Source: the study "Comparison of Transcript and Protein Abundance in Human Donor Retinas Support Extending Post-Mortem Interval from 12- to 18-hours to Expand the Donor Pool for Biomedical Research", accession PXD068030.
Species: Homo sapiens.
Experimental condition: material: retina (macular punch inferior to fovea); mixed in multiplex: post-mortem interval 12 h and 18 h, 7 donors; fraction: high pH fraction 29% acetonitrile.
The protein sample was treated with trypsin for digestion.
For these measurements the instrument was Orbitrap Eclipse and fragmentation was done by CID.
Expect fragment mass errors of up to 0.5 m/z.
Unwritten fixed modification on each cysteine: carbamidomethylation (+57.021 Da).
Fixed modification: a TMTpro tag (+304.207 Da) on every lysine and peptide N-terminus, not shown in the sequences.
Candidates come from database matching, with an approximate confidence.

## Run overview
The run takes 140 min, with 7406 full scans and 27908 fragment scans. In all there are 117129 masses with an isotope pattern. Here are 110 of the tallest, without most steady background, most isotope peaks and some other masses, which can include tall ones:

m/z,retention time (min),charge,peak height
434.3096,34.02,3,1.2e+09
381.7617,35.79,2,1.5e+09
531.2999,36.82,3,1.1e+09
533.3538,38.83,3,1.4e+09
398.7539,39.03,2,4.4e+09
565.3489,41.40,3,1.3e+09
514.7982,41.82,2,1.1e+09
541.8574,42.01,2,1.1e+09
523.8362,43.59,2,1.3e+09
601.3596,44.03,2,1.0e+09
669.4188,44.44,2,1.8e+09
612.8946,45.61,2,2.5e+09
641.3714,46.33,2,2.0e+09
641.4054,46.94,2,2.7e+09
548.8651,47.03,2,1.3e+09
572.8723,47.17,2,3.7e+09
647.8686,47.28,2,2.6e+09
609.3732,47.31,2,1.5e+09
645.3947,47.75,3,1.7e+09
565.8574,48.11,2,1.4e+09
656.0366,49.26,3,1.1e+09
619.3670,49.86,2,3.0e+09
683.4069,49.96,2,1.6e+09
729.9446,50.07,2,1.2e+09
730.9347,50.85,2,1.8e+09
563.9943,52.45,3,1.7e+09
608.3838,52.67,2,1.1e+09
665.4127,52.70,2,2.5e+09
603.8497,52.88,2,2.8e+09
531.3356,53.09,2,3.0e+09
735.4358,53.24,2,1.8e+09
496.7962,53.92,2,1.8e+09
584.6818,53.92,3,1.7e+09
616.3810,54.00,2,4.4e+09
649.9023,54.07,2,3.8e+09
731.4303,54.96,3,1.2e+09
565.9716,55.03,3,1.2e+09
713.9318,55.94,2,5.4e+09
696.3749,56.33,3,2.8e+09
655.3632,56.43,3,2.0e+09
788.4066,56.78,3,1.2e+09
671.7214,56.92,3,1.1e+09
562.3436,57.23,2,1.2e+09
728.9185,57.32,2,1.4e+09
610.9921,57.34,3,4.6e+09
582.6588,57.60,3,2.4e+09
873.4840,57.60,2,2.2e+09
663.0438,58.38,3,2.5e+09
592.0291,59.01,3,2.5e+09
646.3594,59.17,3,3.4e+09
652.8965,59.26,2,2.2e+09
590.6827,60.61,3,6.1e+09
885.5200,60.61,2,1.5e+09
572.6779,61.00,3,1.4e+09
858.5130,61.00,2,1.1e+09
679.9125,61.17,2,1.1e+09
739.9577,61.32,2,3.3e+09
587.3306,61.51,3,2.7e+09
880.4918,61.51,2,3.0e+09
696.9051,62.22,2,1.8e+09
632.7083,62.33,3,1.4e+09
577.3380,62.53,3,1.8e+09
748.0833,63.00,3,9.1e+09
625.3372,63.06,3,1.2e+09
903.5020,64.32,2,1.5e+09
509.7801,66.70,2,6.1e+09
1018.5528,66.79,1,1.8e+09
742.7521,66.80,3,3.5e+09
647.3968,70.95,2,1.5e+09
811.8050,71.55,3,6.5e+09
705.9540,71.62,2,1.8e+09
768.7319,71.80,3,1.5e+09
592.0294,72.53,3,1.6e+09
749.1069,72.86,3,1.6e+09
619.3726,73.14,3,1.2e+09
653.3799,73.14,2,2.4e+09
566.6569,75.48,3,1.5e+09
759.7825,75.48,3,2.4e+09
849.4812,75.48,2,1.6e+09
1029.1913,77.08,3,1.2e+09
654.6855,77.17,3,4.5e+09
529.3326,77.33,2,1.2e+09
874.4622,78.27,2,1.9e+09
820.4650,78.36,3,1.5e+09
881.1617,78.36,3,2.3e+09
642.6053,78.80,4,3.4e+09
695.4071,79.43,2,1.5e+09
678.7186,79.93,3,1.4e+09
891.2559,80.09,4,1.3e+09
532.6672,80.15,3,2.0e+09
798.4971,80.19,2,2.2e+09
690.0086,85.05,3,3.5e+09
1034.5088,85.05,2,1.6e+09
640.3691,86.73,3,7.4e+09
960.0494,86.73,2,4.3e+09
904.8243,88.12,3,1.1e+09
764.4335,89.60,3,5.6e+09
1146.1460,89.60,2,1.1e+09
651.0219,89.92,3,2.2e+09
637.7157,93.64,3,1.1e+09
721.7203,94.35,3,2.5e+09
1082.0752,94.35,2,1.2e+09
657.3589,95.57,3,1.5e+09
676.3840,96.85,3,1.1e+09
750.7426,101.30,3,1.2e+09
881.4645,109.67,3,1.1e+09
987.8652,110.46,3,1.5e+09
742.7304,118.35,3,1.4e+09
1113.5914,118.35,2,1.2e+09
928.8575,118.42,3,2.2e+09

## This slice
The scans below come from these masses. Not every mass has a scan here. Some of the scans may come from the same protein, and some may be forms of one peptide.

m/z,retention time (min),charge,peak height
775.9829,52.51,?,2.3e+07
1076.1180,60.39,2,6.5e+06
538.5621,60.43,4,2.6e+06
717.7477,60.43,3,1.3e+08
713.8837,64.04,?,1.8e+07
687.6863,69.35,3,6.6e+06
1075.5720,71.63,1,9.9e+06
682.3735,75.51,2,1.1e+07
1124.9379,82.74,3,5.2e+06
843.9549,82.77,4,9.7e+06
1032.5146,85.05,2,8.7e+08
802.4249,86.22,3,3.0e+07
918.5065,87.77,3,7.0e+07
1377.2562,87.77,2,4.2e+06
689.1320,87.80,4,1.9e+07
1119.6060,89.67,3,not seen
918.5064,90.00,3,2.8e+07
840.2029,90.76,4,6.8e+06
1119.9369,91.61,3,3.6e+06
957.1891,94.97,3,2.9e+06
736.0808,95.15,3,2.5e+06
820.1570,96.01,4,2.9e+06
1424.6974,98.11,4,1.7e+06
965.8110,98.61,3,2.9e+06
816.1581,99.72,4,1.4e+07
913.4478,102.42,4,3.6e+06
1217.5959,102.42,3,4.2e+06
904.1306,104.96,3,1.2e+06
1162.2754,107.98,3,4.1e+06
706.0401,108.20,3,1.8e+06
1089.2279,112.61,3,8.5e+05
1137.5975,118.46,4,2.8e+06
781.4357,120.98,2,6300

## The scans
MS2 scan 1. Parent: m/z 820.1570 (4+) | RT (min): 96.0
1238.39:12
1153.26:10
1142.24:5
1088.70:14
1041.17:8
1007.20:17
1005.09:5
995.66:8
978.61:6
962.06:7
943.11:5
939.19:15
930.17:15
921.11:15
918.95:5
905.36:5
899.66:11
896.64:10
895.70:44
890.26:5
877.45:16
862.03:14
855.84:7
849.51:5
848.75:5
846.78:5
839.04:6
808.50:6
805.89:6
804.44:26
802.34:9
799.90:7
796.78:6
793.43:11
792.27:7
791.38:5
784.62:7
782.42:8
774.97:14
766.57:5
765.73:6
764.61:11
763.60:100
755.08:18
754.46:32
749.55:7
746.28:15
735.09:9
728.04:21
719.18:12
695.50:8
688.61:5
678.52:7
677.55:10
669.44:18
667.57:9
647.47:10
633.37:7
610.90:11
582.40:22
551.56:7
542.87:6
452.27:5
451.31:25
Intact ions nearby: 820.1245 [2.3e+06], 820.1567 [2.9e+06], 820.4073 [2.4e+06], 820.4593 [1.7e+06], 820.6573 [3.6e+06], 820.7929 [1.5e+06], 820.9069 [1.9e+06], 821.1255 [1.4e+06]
Ions assigned:
451.31  y1+ +K
582.40  y2+ +M
695.50  y3+ +L
995.66  y5+ +YH
735.09  y9++
791.38  y10++ +L
921.11  y12++ +MQ
1007.20  y14++ +GD
1088.70  y15++ +Y
1153.26  y16++ +E
1238.39  y18++ +GI
633.37  b8++
905.36  b13++
962.06  b14++ +I
1142.24  b17++ +CEA
862.03  b19+++ +YH
899.66  b20+++ +L
Likeliest peptide: M(+15.99)VHN(+0.98)GIEYGDMQLICEAYHLMK, 85%

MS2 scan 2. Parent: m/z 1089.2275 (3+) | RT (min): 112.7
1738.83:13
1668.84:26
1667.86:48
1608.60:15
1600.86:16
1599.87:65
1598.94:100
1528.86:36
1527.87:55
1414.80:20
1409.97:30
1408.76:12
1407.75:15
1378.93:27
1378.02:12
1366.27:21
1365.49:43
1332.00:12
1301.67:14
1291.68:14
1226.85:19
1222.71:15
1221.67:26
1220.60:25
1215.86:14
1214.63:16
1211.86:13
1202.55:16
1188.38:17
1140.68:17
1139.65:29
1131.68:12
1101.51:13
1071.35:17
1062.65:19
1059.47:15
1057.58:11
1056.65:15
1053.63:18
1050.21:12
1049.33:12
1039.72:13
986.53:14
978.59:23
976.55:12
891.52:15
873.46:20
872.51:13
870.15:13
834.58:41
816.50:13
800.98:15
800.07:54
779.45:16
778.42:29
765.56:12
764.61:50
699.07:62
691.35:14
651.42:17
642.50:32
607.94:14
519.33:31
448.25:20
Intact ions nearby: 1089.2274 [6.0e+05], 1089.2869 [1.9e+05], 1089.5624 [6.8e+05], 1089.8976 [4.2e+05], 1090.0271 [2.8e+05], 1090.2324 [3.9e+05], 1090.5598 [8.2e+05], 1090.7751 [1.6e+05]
Ions assigned:
448.25  y3+ +CLR
519.33  y4+ +A
691.35  y6+ +TA
778.42  y7+ +S
891.52  y8+ +L
978.59  y9+ +S
1221.67  y11+ +DQ
1407.75  y13+ +SV
1667.86  y15+ +PY
834.58  y15++
1738.83  y16+ +A
870.15  y16++
873.46  b4+
986.53  b5+ +L
1101.51  b6+ +D
1214.63  b7+ +L
1301.67  b8+ +S
1414.80  b9+ +L
1527.87  b10+ +L
764.61  b10++
1598.94  b11+ +A
800.07  b11++
1409.97  b23++
1131.68  y21-H2O++
1365.49  b22-H2O++
1188.38  b18++ or y22-H2O++
779.45  y7+ 13C
1222.71  y11+ 13C
1408.76  y13+ 13C
1528.86  b10+ 13C
1599.87  b11+ 13C
1668.84  y15+ 13C
Likeliest peptide: EFYELDLSLLAPYSVDQSLSTAACLR, 99%

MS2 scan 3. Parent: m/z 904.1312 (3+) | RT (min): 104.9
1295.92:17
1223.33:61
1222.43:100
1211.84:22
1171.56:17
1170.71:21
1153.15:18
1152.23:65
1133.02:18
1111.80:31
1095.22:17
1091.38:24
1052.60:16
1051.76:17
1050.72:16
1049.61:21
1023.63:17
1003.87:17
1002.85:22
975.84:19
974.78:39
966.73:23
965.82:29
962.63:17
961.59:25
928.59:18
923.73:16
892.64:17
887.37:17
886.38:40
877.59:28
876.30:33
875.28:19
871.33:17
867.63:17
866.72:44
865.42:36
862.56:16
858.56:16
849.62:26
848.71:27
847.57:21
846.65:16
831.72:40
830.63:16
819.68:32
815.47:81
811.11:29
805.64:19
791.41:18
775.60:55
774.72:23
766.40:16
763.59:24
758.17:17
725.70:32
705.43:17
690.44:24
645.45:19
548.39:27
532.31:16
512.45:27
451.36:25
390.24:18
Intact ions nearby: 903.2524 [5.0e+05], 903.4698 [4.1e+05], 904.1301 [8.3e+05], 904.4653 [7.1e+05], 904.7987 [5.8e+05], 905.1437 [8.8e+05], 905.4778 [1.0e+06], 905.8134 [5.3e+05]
Ions assigned:
390.24  y3+ +TNR
705.43  y6+ +DTV
865.42  y7+ +C
1049.61  y9+ +AL
532.31  b2+ +NL
645.45  b3+ +L
815.47  b5+ +GL
928.59  b6+ +L
758.17  b11++
831.72  b12++ +M(+15.99)
866.72  b13++ +A
923.73  b14++ +L
1111.80  b17++ +CDT
1211.84  b19++ +VT
1152.23  b18-H2O++
1050.72  y9+ 13C
Likeliest peptide: NLLGLLDNDEIM(+15.99)ALCDTVTNR, 90%

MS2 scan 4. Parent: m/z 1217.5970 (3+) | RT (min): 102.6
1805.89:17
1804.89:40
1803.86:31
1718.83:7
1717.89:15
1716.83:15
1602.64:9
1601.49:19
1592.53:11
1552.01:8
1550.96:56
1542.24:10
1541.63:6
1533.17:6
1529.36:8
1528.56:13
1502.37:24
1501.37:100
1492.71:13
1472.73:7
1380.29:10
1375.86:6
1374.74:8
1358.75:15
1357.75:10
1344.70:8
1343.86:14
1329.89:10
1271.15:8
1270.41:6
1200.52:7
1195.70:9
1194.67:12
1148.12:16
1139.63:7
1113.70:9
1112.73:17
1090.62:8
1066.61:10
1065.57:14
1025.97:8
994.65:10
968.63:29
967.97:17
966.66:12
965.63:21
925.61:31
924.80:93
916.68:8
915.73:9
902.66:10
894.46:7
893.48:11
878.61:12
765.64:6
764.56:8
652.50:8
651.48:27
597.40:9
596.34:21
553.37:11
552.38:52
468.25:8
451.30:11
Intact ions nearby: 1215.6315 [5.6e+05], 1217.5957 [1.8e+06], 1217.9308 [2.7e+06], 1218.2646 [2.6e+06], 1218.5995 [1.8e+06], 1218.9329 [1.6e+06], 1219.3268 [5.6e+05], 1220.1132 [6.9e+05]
Ions assigned:
451.30  y1+ +K
552.38  y2+ +T
651.48  y3+ +V
764.56  y4+ +L
878.61  y5+ +N
965.63  y6+ +S
1112.73  y7+ +F
1374.74  y9+ +DF
924.80  y14++
967.97  y15++ +S
1025.97  y16++ +D
1528.56  y25++
1592.53  y26++ +Q
468.25  b1+ +Y
596.34  b2+ +Q
994.65  b6+
1194.67  b8+ +AE
1357.75  b9+ +Y
1472.73  b10+ +D
1716.83  b12+ +ED
1803.86  b13+ +S
902.66  b13++
1270.41  b20++
1343.86  b21++ +F
915.73  y14-H2O++
893.48  b5+ or b13-H2O++
1065.57  b7+ or b17++
553.37  y2+ 13C
597.40  b2+ 13C
652.50  y3+ 13C
966.66  y6+ 13C
1113.70  y7+ 13C
1195.70  b8+ 13C
1375.86  y9+ 13C
1717.89  b12+ 13C
1804.89  b13+ 13C
Likeliest peptide: YQPSLTAEYDEDSPGGDFDFFSNLVTK, 99%

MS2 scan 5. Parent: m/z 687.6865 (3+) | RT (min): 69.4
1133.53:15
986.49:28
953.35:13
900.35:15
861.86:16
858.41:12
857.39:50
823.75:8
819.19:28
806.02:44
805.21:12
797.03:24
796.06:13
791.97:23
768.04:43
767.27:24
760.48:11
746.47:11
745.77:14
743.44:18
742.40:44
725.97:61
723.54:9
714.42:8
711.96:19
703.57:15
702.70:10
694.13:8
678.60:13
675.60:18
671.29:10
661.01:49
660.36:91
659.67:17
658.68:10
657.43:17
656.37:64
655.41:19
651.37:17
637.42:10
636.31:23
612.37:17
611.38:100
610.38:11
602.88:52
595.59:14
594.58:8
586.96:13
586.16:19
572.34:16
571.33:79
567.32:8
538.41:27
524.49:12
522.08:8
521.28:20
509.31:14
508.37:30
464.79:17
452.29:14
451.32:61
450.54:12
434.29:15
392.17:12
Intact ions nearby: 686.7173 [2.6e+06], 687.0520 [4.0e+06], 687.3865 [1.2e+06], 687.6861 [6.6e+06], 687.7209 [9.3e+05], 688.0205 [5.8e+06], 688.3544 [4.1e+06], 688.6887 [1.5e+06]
Ions assigned:
451.32  y1+ +K
611.38  y2+ +C
742.40  y3+ +M
857.39  y4+ +D
986.49  y5+ +E
1133.53  y6+ +F
567.32  y6++
434.29  b1+ +E
571.33  b2+ +H
464.79  b5++ +IPF
538.41  b6++ +F
602.88  b7++ +E
660.36  b8++ +D
725.97  b9++ +M
806.02  b10++ +C
651.37  b8-H2O++
797.03  b10-H2O++
656.37  a3+
452.29  y1+ 13C
572.34  b2+ 13C
612.37  y2+ 13C
743.44  y3+ 13C
858.41  y4+ 13C
Likeliest peptide: EHIPFFEDMCK, 99%

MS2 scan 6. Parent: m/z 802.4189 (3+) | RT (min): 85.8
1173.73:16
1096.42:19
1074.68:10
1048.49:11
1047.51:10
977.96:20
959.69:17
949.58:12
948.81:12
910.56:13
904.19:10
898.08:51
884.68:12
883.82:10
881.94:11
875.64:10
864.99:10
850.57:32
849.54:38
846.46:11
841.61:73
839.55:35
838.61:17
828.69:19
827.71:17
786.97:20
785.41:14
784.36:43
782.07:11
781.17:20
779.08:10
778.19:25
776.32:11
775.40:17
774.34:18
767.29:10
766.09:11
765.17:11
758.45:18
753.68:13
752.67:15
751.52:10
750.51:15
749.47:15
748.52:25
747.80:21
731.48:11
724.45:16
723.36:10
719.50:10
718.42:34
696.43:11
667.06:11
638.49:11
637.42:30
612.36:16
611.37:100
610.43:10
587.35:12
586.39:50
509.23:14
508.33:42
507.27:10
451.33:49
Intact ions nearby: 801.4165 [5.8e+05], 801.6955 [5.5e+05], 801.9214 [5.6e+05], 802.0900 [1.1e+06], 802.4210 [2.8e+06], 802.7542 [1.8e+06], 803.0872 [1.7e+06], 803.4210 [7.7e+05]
Ions assigned:
451.33  y1+ +K
611.37  y2+ +C
724.45  y3+ +I
839.55  y4+ +D
910.56  y12++
586.39  b3+ +PAL
846.46  b5+ +PY
959.69  b6+ +L
1074.68  b7+ +D
1173.73  b8+ +V
718.42  b10++ +DM(+15.99)
784.36  b11++ +M
841.61  b12++ +D
898.08  b13++ +I
977.96  b14++ +C
612.36  y2+ 13C
Likeliest peptide: PALPYLDVDM(+15.99)MDICK, 80%; or PALPYLDVDMM(+15.99)DICK, 20%
Same sequence; the site is what is uncertain.

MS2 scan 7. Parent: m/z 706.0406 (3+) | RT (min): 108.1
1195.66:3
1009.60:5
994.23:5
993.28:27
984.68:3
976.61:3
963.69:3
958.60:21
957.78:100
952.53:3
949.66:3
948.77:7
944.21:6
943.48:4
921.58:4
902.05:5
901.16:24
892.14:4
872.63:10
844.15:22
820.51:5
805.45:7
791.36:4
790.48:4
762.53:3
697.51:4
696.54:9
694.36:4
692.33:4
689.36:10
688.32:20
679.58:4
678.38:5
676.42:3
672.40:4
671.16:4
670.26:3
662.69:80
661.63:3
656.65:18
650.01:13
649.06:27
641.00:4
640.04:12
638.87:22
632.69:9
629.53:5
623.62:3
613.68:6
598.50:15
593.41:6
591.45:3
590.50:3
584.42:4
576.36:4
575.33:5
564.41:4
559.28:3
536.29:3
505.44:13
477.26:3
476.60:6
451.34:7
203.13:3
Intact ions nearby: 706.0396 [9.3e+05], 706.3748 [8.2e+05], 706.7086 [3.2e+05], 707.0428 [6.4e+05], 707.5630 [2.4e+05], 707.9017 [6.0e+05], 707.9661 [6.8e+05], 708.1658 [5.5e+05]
Ions assigned:
203.13  y2+ +AL
593.41  y6+
820.51  y8+ +LN
921.58  y9+ +T
676.42  b4+
805.45  b5+ +E
952.53  b6+ +F
1009.60  b7+ +G
505.44  b7++
1195.66  b8+ +W
598.50  b8++
649.06  b9++ +T
844.15  b12++ +LNY
872.63  b13++ +G
901.16  b14++ +G
957.78  b15++ +I
993.28  b16++ +A
696.54  b10-H2O++
Likeliest peptide: QAATEFGWTLNYGGIAL, 90%

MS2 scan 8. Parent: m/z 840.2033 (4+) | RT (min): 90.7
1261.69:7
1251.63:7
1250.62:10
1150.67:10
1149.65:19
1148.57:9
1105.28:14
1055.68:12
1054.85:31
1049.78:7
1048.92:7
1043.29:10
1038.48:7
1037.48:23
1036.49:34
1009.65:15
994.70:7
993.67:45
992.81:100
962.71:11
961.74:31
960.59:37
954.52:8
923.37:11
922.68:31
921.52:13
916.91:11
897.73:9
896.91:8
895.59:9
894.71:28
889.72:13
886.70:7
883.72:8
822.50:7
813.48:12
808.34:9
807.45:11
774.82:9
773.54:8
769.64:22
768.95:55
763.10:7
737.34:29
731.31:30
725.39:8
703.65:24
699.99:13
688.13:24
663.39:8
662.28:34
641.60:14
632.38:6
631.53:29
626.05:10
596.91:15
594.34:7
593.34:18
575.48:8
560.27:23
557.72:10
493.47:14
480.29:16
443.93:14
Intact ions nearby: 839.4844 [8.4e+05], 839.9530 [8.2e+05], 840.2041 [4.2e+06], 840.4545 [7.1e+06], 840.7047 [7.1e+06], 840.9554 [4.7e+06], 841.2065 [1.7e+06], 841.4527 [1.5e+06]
Ions assigned:
480.29  y4+
593.34  y5+ +L
807.45  y7+ +DV
921.52  y9+ +GG
1036.49  y10+ +D
1149.65  y11+ +L
1250.62  y12+ +T
626.05  y12++
773.54  b4+
886.70  b5+ +I
1054.85  b13++
1105.28  b14++ +T
631.53  a3+
594.34  y5+ 13C
1037.48  y10+ 13C
1150.67  y11+ 13C
1251.63  y12+ 13C
Likeliest peptide: LQLNIVEMKDEN(+0.98)ATLDGGDVLFTGR, 80%

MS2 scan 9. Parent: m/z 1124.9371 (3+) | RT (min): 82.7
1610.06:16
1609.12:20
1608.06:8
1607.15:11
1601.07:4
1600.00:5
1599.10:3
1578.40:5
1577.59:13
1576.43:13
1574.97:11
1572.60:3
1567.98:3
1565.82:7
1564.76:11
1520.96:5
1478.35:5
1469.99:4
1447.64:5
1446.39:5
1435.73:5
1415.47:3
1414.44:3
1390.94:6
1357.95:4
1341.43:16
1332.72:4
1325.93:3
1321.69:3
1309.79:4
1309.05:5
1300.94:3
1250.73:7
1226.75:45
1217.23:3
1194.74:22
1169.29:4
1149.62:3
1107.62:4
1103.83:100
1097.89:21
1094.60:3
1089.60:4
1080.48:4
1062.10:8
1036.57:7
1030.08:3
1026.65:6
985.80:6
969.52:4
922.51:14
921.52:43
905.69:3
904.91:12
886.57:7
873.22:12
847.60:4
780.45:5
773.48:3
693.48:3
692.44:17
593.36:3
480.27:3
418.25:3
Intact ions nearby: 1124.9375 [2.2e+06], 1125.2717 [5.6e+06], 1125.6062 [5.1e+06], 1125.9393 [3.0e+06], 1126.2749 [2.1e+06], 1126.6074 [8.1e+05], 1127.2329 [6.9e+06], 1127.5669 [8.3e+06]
Ions assigned:
480.27  y4+
593.36  y5+ +L
692.44  y6+ +V
921.52  y9+ +GGD
1036.57  y10+ +D
1149.62  y11+ +L
1250.73  y12+ +T
1321.69  y13+ +A
1435.73  y14+ +N
1564.76  y15+ +E
1194.74  y19++
1300.94  y21++ +IV
1357.95  y22++ +N
1414.44  y23++ +L
1478.35  y24++ +Q
418.25  b1+ +L
773.48  b4+ +QLN
886.57  b5+ +I
904.91  b10++
1026.65  b12++ +EN
1062.10  b13++ +A
1169.29  b15++ +TL
1226.75  b16++ +D
1341.43  b19++ +GGD
1390.94  b20++ +V
1520.96  b22++ +LF
1600.00  b24++ +TG
1103.83  b14-H2O++
693.48  y6+ 13C
922.51  y9+ 13C
1565.82  y15+ 13C
Likeliest peptide: LQLNIVEM(+15.99)KDENATLDGGDVLFTGR, 99%

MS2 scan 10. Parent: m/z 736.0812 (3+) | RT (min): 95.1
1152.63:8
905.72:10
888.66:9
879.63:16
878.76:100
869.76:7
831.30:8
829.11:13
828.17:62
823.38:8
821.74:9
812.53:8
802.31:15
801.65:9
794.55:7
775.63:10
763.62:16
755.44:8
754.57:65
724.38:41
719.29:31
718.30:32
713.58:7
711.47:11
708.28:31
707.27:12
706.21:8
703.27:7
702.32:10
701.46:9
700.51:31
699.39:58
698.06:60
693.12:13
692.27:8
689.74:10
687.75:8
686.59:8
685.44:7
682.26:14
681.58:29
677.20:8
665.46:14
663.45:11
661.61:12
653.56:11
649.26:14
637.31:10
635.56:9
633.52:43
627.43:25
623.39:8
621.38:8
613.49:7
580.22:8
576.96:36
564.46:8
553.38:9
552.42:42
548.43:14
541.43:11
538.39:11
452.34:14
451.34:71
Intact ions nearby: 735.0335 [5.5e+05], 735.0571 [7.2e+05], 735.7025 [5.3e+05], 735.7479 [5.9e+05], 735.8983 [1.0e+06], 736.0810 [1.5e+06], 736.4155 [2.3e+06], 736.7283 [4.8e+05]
Ions assigned:
451.34  y1+ +K
552.42  y2+ +T
699.39  y3+ +F
812.53  y4+ +I
823.38  y11++
724.38  b3+ +QQY
541.43  b6++ +EDL
1152.63  b7+ +A
576.96  b7++
633.52  b8++ +L
698.06  b9++ +E
754.57  b10++ +I
828.17  b11++ +F
878.76  b12++ +T
794.55  y4-H2O+
452.34  y1+ 13C
553.38  y2+ 13C
700.51  y3+ 13C
Likeliest peptide: QQYEDLALEIFTK, 99%

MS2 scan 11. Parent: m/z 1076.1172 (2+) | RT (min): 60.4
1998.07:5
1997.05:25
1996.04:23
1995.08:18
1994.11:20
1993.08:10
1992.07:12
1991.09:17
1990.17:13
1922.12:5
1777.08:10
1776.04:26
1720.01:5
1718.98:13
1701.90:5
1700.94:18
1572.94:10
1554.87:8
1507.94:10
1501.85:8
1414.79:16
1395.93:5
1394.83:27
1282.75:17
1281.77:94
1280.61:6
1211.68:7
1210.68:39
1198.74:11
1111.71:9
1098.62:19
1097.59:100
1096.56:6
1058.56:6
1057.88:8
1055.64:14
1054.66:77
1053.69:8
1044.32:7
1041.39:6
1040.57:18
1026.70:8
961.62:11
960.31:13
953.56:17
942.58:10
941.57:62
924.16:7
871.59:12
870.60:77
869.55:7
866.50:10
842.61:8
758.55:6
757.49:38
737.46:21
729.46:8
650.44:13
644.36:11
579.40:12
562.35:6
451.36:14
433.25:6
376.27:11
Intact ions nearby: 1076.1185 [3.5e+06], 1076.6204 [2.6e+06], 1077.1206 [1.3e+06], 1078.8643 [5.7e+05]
Ions assigned:
451.36  y1+ +K
579.40  y2+ +Q
650.44  y3+ +A
737.46  y4+ +S
866.50  y5+ +E
953.56  y6+ +S
1040.57  y7+ +S
1097.59  y8+ +G
1210.68  y9+ +I
1281.77  y10+ +A
1394.83  y11+ +I
1507.94  y12+ +L
1718.98  y14+ +PN
1776.04  y15+ +G
376.27  b1+ +A
433.25  b2+ +G
644.36  b4+ +PN
757.49  b5+ +L
870.60  b6+ +I
941.57  b7+ +A
1054.66  b8+ +I
1111.71  b9+ +G
1198.74  b10+ +S
1414.79  b12+ +SE
1501.85  b13+ +S
1572.94  b14+ +A
1700.94  b15+ +Q
562.35  y2-NH3+
1554.87  b14-H2O+
729.46  a5+
842.61  a6+
1026.70  a8+
758.55  b5+ 13C
871.59  b6+ 13C
942.58  b7+ 13C
1041.39  y7+ 13C
1055.64  b8+ 13C
1098.62  y8+ 13C
1211.68  y9+ 13C
1282.75  y10+ 13C
1395.93  y11+ 13C
1720.01  y14+ 13C
1777.08  y15+ 13C
Likeliest peptide: AGPNLIAIGSSESAQK, 99%

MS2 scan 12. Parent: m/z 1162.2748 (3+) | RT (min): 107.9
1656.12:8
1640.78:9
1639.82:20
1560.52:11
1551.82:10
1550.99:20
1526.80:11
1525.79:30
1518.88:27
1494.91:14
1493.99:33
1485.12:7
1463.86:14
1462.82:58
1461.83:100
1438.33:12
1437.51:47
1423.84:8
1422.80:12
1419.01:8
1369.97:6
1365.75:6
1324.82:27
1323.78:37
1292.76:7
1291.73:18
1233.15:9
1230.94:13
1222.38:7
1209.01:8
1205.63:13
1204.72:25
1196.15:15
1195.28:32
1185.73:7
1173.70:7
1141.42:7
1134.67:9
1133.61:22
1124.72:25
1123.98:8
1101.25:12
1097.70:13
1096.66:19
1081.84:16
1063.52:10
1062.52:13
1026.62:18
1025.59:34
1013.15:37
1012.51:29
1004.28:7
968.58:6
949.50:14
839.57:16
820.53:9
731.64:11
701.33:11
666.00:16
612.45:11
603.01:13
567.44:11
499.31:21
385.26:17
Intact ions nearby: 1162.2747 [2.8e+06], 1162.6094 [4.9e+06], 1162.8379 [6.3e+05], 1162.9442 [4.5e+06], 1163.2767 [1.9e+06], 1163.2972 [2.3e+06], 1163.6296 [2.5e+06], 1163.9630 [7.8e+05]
Ions assigned:
385.26  y3+ +PLR
499.31  y4+ +N
612.45  y5+ +L
839.57  y7+ +NI
968.58  y8+ +E
1025.59  y9+ +G
1096.66  y10+ +A
1323.78  y12+ +NL
1422.80  y13+ +V
1012.51  y19++
1141.42  y22++ +SGL
820.53  b4+
949.50  b5+ +E
1062.52  b6+ +L
1133.61  b7+ +A
567.44  b7++
1204.72  b8+ +A
603.01  b8++
1291.73  b9+ +S
1461.83  b11+ +GL
1081.84  b18++
1195.28  b20++ +NL
1230.94  b21++ +A
1437.51  b25++
1550.99  b27++ +LN
1656.12  b29++ +PL
1004.28  y19-NH3++
1493.99  b26++ or y14+
1026.62  y9+ 13C
1063.52  b6+ 13C
1134.67  b7+ 13C
1205.63  b8+ 13C
1292.76  b9+ 13C
1324.82  y12+ 13C
1423.84  y13+ 13C
1462.82  b11+ 13C
Likeliest peptide: ITWDELAASGLPSCDAAVNLAGENILNPLR, 99%

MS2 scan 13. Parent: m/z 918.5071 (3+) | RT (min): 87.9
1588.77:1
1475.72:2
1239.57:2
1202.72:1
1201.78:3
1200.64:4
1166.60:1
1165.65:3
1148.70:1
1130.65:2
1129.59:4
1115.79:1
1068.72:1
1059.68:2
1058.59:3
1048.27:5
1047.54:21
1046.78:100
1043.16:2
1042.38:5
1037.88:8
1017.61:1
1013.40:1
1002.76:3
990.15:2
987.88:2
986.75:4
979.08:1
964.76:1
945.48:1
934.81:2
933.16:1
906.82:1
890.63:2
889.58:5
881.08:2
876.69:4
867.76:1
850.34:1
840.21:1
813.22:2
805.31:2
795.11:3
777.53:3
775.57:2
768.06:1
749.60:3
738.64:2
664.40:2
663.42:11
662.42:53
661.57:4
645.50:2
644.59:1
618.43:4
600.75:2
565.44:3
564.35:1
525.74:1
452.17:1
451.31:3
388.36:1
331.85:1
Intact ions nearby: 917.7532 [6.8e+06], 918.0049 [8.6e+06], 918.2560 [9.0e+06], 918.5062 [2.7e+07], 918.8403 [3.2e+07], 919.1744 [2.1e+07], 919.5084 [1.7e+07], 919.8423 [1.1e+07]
Ions assigned:
451.31  y1+ +K
565.44  y2+ +N
662.42  y3+ +P
775.57  y4+ +I
889.58  y5+ +N
1002.76  y6+ +L
1165.65  y7+ +Y
777.53  y10++ +N(+0.98)CI
813.22  y11++ +A
618.43  b3+ +LTV
1058.59  b7+
1129.59  b8+ +A
1200.64  b9+ +A
1475.72  b11+ +N(+0.98)C
738.64  b11++
795.11  b12++ +I
876.69  b13++ +Y
990.15  b15++ +LN
1046.78  b16++ +I
1037.88  b16-H2O++
452.17  y1+ 13C
663.42  y3+ 13C
890.63  y5+ 13C
1059.68  b7+ 13C
1130.65  b8+ 13C
1166.60  y7+ 13C
1201.78  b9+ 13C
Likeliest peptide: LTVPDDIAAN(+0.98)CIYLNIPNK, 98%

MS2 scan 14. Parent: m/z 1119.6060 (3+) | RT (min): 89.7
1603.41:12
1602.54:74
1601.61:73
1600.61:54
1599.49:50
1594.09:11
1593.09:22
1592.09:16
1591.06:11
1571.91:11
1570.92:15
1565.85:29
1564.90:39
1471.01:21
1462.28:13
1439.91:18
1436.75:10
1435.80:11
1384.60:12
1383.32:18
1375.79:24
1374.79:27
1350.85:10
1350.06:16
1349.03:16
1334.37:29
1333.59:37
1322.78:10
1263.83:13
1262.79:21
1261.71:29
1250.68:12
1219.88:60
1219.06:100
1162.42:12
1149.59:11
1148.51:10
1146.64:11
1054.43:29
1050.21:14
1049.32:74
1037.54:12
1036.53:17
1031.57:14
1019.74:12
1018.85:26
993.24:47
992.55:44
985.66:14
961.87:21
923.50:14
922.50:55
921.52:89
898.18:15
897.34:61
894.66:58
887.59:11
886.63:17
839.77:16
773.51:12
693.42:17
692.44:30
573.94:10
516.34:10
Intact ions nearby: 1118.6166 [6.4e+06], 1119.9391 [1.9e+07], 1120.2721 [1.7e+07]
Against scan 9, the neutral mass is about 15.99 Da lighter. Recurring here: scan 9's b5+, y6+, y9+, y10+, y11+, y12+, y14+ and y15+. Moved by the same mass, divided by the ion's charge: scan 9's b10++ to 897.34, b12++ to 1018.85, b13++ to 1054.43, b16++ to 1219.06, b19++ to 1333.59.
Ions assigned:
692.44  y6+
921.52  y9+ +GGD
1036.53  y10+ +D
1149.59  y11+ +L
1250.68  y12+ +T
1435.80  y14+ +NA
1564.90  y15+ +E
773.51  b4+
886.63  b5+ +I
985.66  b6+ +V
839.77  b9++ +EMK
897.34  b10++ +D
961.87  b11++ +E
1018.85  b12++ +N
1054.43  b13++ +A
1219.06  b16++ +TLD
1333.59  b19++ +GGD
1592.09  b24++
693.42  y6+ 13C
887.59  b5+ 13C
922.50  y9+ 13C
1037.54  y10+ 13C
1436.75  y14+ 13C
1565.85  y15+ 13C
Likeliest peptide: LQLNIVEMKDENATLDGGDVLFTGR, 99%

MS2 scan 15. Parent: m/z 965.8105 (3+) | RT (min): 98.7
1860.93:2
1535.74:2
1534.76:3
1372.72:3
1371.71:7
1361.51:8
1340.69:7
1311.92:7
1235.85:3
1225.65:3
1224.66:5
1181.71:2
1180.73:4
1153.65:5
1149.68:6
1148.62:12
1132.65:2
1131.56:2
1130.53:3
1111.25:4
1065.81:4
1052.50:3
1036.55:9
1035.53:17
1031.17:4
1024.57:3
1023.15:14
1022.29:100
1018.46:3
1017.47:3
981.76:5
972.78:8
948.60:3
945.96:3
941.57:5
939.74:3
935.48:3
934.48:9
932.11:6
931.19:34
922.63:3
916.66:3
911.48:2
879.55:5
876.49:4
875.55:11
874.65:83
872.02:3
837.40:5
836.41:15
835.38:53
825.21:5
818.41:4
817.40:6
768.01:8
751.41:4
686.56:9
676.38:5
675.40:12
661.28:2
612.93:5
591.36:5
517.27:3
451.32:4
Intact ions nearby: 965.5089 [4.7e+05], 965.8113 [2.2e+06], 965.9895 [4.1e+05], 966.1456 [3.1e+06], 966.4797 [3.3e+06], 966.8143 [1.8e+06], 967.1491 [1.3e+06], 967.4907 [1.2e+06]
Ions assigned:
517.27  y4+
675.40  y6+ +GT
835.38  y7+ +C
934.48  y8+ +V
1035.53  y9+ +T
1148.62  y10+ +I
872.02  y15++
911.48  b5+
1024.57  b6+ +L
1153.65  b7+ +E
1224.66  b8+ +A
1371.71  b9+ +F
686.56  b9++
1534.76  b10+ +Y
874.65  b12++ +NV
1860.93  b13+ +I
931.19  b13++
981.76  b14++ +T
1031.17  b15++ +V
1111.25  b16++ +C
817.40  y7-H2O+
1017.47  y9-H2O+
972.78  b14-H2O++
1022.29  b15-H2O++
676.38  y6+ 13C
935.48  y8+ 13C
1036.55  y9+ 13C
1149.68  y10+ 13C
1225.65  b8+ 13C
1372.72  b9+ 13C
1535.74  b10+ 13C
Likeliest peptide: FEQSDLEAFYNVITVCGTNEVR, 99%

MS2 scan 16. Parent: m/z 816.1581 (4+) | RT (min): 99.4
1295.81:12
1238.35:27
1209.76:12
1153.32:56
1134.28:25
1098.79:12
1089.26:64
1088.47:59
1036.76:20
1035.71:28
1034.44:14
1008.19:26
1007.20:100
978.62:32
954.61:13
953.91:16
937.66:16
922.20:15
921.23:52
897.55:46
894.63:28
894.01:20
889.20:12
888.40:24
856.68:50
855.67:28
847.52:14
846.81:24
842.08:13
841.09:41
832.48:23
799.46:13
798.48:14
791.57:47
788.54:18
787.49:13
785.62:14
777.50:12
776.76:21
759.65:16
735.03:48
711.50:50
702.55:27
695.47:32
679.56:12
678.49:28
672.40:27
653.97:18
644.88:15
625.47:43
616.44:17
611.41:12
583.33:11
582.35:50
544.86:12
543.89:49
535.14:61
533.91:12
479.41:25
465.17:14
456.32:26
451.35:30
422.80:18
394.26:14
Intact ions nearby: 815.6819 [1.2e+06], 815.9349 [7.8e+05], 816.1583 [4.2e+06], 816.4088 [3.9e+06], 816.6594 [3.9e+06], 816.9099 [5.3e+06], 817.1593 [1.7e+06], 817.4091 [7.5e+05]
Relative to scan 1, the neutral mass is about 16.00 Da lighter. The peaks in common include scan 1's y3+, y9++, y10++, y12++, y14++, y15++, y16++ and y18++. Moved by the same mass, divided by the ion's charge: that scan's b8++ to 625.47, b13++ to 897.55, b14++ to 953.91, b17++ to 1134.28, b19+++ to 856.68.
Ions assigned:
451.35  y1+ +K
582.35  y2+ +M
695.47  y3+ +L
832.48  y4+ +H
533.91  y6++ +AY
735.03  y9++ +ICE
791.57  y10++ +L
855.67  y11++ +Q
921.23  y12++ +M
978.62  y13++ +D
1007.20  y14++ +G
1088.47  y15++ +Y
1153.32  y16++ +E
1209.76  y17++ +I
1238.35  y18++ +G
1295.81  y19++ +N(+0.98)
672.40  b3+ +MVH
787.49  b4+ +N(+0.98)
394.26  b4++
422.80  b5++ +G
479.41  b6++ +I
543.89  b7++ +E
625.47  b8++ +Y
653.97  b9++ +G
711.50  b10++ +D
776.76  b11++ +M
841.09  b12++ +Q
897.55  b13++ +L
953.91  b14++ +I
1098.79  b16++ +CE
1134.28  b17++ +A
856.68  b19+++ +YH
678.49  y8++ or y3-NH3+
583.33  y2+ 13C
Likeliest peptide: MVHN(+0.98)GIEYGDMQLICEAYHLMK, 95%

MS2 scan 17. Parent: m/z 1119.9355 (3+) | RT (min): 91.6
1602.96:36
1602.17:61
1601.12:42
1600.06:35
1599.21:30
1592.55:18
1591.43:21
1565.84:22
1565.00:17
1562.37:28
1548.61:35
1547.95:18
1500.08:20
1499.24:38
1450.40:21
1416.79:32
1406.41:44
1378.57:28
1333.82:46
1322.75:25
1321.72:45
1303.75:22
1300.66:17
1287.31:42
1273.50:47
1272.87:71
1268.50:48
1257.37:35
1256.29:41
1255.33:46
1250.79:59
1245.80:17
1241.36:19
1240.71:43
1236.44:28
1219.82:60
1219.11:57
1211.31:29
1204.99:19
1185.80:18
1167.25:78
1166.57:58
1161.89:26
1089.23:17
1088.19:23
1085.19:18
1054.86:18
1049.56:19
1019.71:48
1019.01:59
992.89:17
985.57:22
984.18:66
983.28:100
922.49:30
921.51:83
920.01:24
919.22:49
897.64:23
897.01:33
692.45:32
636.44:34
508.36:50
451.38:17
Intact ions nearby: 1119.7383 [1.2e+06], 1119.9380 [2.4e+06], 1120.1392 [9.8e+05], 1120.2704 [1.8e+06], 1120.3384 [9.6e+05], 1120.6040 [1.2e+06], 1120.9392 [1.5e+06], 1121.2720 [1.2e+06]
Compared with scan 14, the neutral mass is about 0.99 Da heavier. The peaks in common include scan 14's b10++, b12++, b13++, b16++, b19++, y6+, y9+ and y12+.
Ions assigned:
692.45  y6+
921.51  y9+ +GGD
1250.79  y12+ +TLD
1321.72  y13+ +A
1565.84  y15+ +EN(+0.98)
1236.44  y20++
985.57  b6+
1245.80  b8+ +EM
897.01  b10++ +KD
1019.01  b12++ +EN(+0.98)
1054.86  b13++ +A
1161.89  b15++ +TL
1219.11  b16++ +D
1333.82  b19++ +GGD
922.49  y9+ 13C
1322.75  y13+ 13C
Likeliest peptide: LQLNIVEMKDEN(+0.98)ATLDGGDVLFTGR, 85%

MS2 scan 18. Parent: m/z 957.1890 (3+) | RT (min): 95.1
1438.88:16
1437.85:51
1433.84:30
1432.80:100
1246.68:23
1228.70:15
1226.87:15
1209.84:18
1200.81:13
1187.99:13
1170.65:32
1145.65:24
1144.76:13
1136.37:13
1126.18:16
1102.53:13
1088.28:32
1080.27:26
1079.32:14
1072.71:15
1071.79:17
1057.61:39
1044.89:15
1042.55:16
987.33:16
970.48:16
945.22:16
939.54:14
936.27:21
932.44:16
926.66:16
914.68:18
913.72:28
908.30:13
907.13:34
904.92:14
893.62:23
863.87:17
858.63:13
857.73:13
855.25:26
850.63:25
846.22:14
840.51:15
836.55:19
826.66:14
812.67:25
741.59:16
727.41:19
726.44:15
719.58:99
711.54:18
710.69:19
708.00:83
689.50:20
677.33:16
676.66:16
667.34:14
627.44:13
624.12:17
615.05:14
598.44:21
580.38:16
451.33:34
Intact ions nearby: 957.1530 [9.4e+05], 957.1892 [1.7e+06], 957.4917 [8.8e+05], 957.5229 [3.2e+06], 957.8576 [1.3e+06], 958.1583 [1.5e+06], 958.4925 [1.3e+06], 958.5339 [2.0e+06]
Ions assigned:
451.33  y1+ +K
598.44  y2+ +F
727.41  y3+ +E
970.48  y5+ +NE
1057.61  y6+ +S
1170.65  y7+ +L
1437.85  y10+ +PGI
719.58  y10++
812.67  y11++ +W
1042.55  y15++
1226.87  y19++
689.50  b4+
1145.65  b8+
1246.68  b9+ +T
1432.80  b10+ +W
850.63  b13++ +PGI
907.13  b14++ +L
580.38  y2-H2O+
1228.70  b9-H2O+
708.00  b10-H2O++
1433.84  b10+ 13C
1438.88  y10+ 13C
Likeliest peptide: ILGTPTEETWPGILSNEEFK, 99%

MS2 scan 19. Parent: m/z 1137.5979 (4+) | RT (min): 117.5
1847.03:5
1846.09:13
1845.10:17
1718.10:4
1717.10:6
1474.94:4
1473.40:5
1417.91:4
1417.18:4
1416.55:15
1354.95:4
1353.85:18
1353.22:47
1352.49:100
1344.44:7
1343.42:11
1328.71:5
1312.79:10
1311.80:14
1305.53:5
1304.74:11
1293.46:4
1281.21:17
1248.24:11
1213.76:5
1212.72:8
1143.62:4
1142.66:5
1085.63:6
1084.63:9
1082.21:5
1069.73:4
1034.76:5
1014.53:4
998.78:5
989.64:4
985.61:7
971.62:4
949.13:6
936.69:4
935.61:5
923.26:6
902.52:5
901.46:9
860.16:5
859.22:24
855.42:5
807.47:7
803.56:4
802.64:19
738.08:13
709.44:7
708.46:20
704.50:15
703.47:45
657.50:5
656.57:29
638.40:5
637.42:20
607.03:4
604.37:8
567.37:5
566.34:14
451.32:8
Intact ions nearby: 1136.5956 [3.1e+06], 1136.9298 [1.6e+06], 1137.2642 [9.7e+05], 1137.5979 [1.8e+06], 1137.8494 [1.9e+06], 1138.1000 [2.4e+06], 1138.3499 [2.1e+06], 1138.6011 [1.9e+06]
Ions assigned:
451.32  y1+ +K
566.34  y2+ +D
637.42  y3+ +A
708.46  y4+ +A
807.47  y5+ +V
935.61  y7+ +GA
1082.21  y18++
1352.49  y23++
1416.55  y24++ +Q
604.37  b3+ +AID
703.47  b4+ +V
985.61  b7+ +PGQ
1084.63  b8+ +V
1212.72  b9+ +Q
1311.80  b10+ +V
656.57  b10++
1474.94  b11+ +Y
738.08  b11++
802.64  b12++ +E
1717.10  b13+ +L
859.22  b13++
1845.10  b14+ +Q
1343.42  y23-H2O++
567.37  y2+ 13C
638.40  y3+ 13C
704.50  b4+ 13C
709.44  y4+ 13C
936.69  y7+ 13C
1085.63  b8+ 13C
1213.76  b9+ 13C
1312.79  b10+ 13C
1718.10  b13+ 13C
Likeliest peptide: AIDVPGQVQVYELQPSNLEADQPLQAIMEMGAVAADK, 90%

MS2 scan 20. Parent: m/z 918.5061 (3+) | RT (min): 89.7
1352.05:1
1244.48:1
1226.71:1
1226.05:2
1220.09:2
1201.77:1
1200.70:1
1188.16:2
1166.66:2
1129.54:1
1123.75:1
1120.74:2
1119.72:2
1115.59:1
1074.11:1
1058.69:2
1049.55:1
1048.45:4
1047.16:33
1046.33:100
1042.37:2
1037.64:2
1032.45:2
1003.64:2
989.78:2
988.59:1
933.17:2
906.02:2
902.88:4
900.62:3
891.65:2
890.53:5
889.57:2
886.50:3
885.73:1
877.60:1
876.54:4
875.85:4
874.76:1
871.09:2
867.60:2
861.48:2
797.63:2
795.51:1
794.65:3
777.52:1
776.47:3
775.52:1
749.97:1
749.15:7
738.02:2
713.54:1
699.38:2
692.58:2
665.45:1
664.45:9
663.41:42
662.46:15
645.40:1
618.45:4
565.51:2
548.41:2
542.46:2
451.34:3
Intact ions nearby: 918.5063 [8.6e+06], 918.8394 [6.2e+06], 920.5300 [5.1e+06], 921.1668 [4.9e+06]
Ions assigned:
451.34  y1+ +K
662.46  y3+ +PN
890.53  y5+ +N(+0.98)I
618.45  b3+ +LTV
1058.69  b7+
738.02  b11++
794.65  b12++ +I
1046.33  b16++
548.41  y2-NH3+
1037.64  b16-H2O++
891.65  y5+ 13C
Likeliest peptide: LTVPDDIAANCIYLN(+0.98)IPNK, 45%; or LTVPDDIAANCIYLNIPN(+0.98)K, 40%
Same sequence; the site is what is uncertain.

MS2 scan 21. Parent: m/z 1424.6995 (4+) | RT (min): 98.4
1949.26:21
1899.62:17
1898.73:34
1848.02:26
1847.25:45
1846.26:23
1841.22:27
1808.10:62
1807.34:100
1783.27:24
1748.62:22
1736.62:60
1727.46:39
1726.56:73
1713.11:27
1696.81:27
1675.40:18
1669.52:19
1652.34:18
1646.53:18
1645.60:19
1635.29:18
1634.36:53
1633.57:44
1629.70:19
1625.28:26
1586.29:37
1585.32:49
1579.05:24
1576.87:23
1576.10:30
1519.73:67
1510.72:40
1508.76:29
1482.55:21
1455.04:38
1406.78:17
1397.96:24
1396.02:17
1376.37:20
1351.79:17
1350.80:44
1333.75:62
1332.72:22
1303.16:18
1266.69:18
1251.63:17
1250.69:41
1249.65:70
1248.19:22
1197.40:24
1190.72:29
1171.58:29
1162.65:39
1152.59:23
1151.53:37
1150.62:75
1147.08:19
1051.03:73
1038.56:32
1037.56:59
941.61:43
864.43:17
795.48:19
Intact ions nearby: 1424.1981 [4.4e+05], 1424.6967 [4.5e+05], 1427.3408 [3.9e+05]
Ions assigned: no ion series assigned
Likeliest peptide: not identified

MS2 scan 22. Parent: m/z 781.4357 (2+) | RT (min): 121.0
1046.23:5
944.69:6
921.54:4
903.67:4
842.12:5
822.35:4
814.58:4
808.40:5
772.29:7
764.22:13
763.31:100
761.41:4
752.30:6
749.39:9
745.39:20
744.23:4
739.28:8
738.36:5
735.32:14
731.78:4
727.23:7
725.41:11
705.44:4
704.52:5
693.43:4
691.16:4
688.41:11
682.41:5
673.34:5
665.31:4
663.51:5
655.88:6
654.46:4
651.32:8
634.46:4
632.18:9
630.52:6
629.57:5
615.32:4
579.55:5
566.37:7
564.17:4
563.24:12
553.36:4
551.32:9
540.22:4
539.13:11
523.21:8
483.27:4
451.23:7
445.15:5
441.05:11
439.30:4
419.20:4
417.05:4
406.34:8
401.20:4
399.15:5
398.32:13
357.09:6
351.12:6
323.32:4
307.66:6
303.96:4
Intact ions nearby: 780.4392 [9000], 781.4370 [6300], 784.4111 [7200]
Ions assigned: no ion series assigned
Likeliest peptide: unidentified

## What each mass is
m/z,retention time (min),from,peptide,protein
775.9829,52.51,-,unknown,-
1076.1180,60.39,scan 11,AGPNLIAIGSSESAQK,DDAH1
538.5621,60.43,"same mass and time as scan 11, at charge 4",AGPNLIAIGSSESAQK,DDAH1
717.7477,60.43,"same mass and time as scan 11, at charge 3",AGPNLIAIGSSESAQK,DDAH1
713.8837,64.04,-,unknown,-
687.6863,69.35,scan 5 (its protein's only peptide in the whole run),EHIPFFEDMCK,SERINC5 (rests on one peptide)
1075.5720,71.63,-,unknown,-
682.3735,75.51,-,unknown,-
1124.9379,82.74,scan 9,LQLNIVEM(+15.99)KDENATLDGGDVLFTGR,DDAH1
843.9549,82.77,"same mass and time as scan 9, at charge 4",LQLNIVEM(+15.99)KDENATLDGGDVLFTGR,DDAH1
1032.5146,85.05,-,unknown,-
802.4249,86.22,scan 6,PALPYLDVDM(+15.99)MDICK (site uncertain),COPS3
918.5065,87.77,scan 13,LTVPDDIAAN(+0.98)CIYLNIPNK,DDAH1
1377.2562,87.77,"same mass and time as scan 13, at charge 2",LTVPDDIAAN(+0.98)CIYLNIPNK,DDAH1
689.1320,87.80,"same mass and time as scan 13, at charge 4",LTVPDDIAAN(+0.98)CIYLNIPNK,DDAH1
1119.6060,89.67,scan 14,LQLNIVEMKDENATLDGGDVLFTGR,DDAH1
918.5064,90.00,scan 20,LTVPDDIAANCIYLN(+0.98)IPNK (site uncertain),DDAH1
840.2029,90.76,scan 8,LQLNIVEMKDEN(+0.98)ATLDGGDVLFTGR (uncertain),"DDAH1, if the peptide is right"
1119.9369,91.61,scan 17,LQLNIVEMKDEN(+0.98)ATLDGGDVLFTGR,DDAH1
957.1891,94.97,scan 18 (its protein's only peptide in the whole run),ILGTPTEETWPGILSNEEFK,CDK16 (rests on one peptide)
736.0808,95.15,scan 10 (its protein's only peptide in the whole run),QQYEDLALEIFTK,WDR35 (rests on one peptide)
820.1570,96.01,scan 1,M(+15.99)VHN(+0.98)GIEYGDMQLICEAYHLMK,PGD
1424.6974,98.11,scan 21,unknown,-
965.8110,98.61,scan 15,FEQSDLEAFYNVITVCGTNEVR,C3orf38
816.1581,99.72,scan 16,MVHN(+0.98)GIEYGDMQLICEAYHLMK,PGD
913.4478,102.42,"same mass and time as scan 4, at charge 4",YQPSLTAEYDEDSPGGDFDFFSNLVTK,SDR39U1
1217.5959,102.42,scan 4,YQPSLTAEYDEDSPGGDFDFFSNLVTK,SDR39U1
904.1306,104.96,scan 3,NLLGLLDNDEIM(+15.99)ALCDTVTNR,C3orf38
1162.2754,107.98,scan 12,ITWDELAASGLPSCDAAVNLAGENILNPLR,SDR39U1
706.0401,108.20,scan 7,QAATEFGWTLNYGGIAL,PGD
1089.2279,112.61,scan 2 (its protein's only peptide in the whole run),EFYELDLSLLAPYSVDQSLSTAACLR,MAD2L1BP (rests on one peptide)
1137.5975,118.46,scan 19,AIDVPGQVQVYELQPSNLEADQPLQAIMEMGAVAADK,BAG3
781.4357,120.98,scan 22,unknown,-

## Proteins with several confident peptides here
- Scans 1, 7 and 16: 2 peptides of 6-phosphogluconate dehydrogenase, decarboxylating (PGD, P52209). These scans cover residues 185-206 and 344-360 of its 483 residues.
- Scans 3 and 15: 2 peptides of Uncharacterized protein C3orf38 (C3orf38, Q5JPI3). These scans cover residues 16-36 and 293-314 of its 329 residues.
- Scans 4 and 12: 2 peptides of Epimerase family protein SDR39U1 (SDR39U1, Q9NRG7). These scans cover residues 39-68 and 112-138 of its 293 residues.
- Scans 9, 11, 13, 14, 17 and 20: 3 peptides of N(G),N(G)-dimethylarginine dimethylaminohydrolase 1 (DDAH1, O94760). These scans cover residues 112-136, 181-196 and 212-230 of its 285 residues. Scan 8 may belong here too.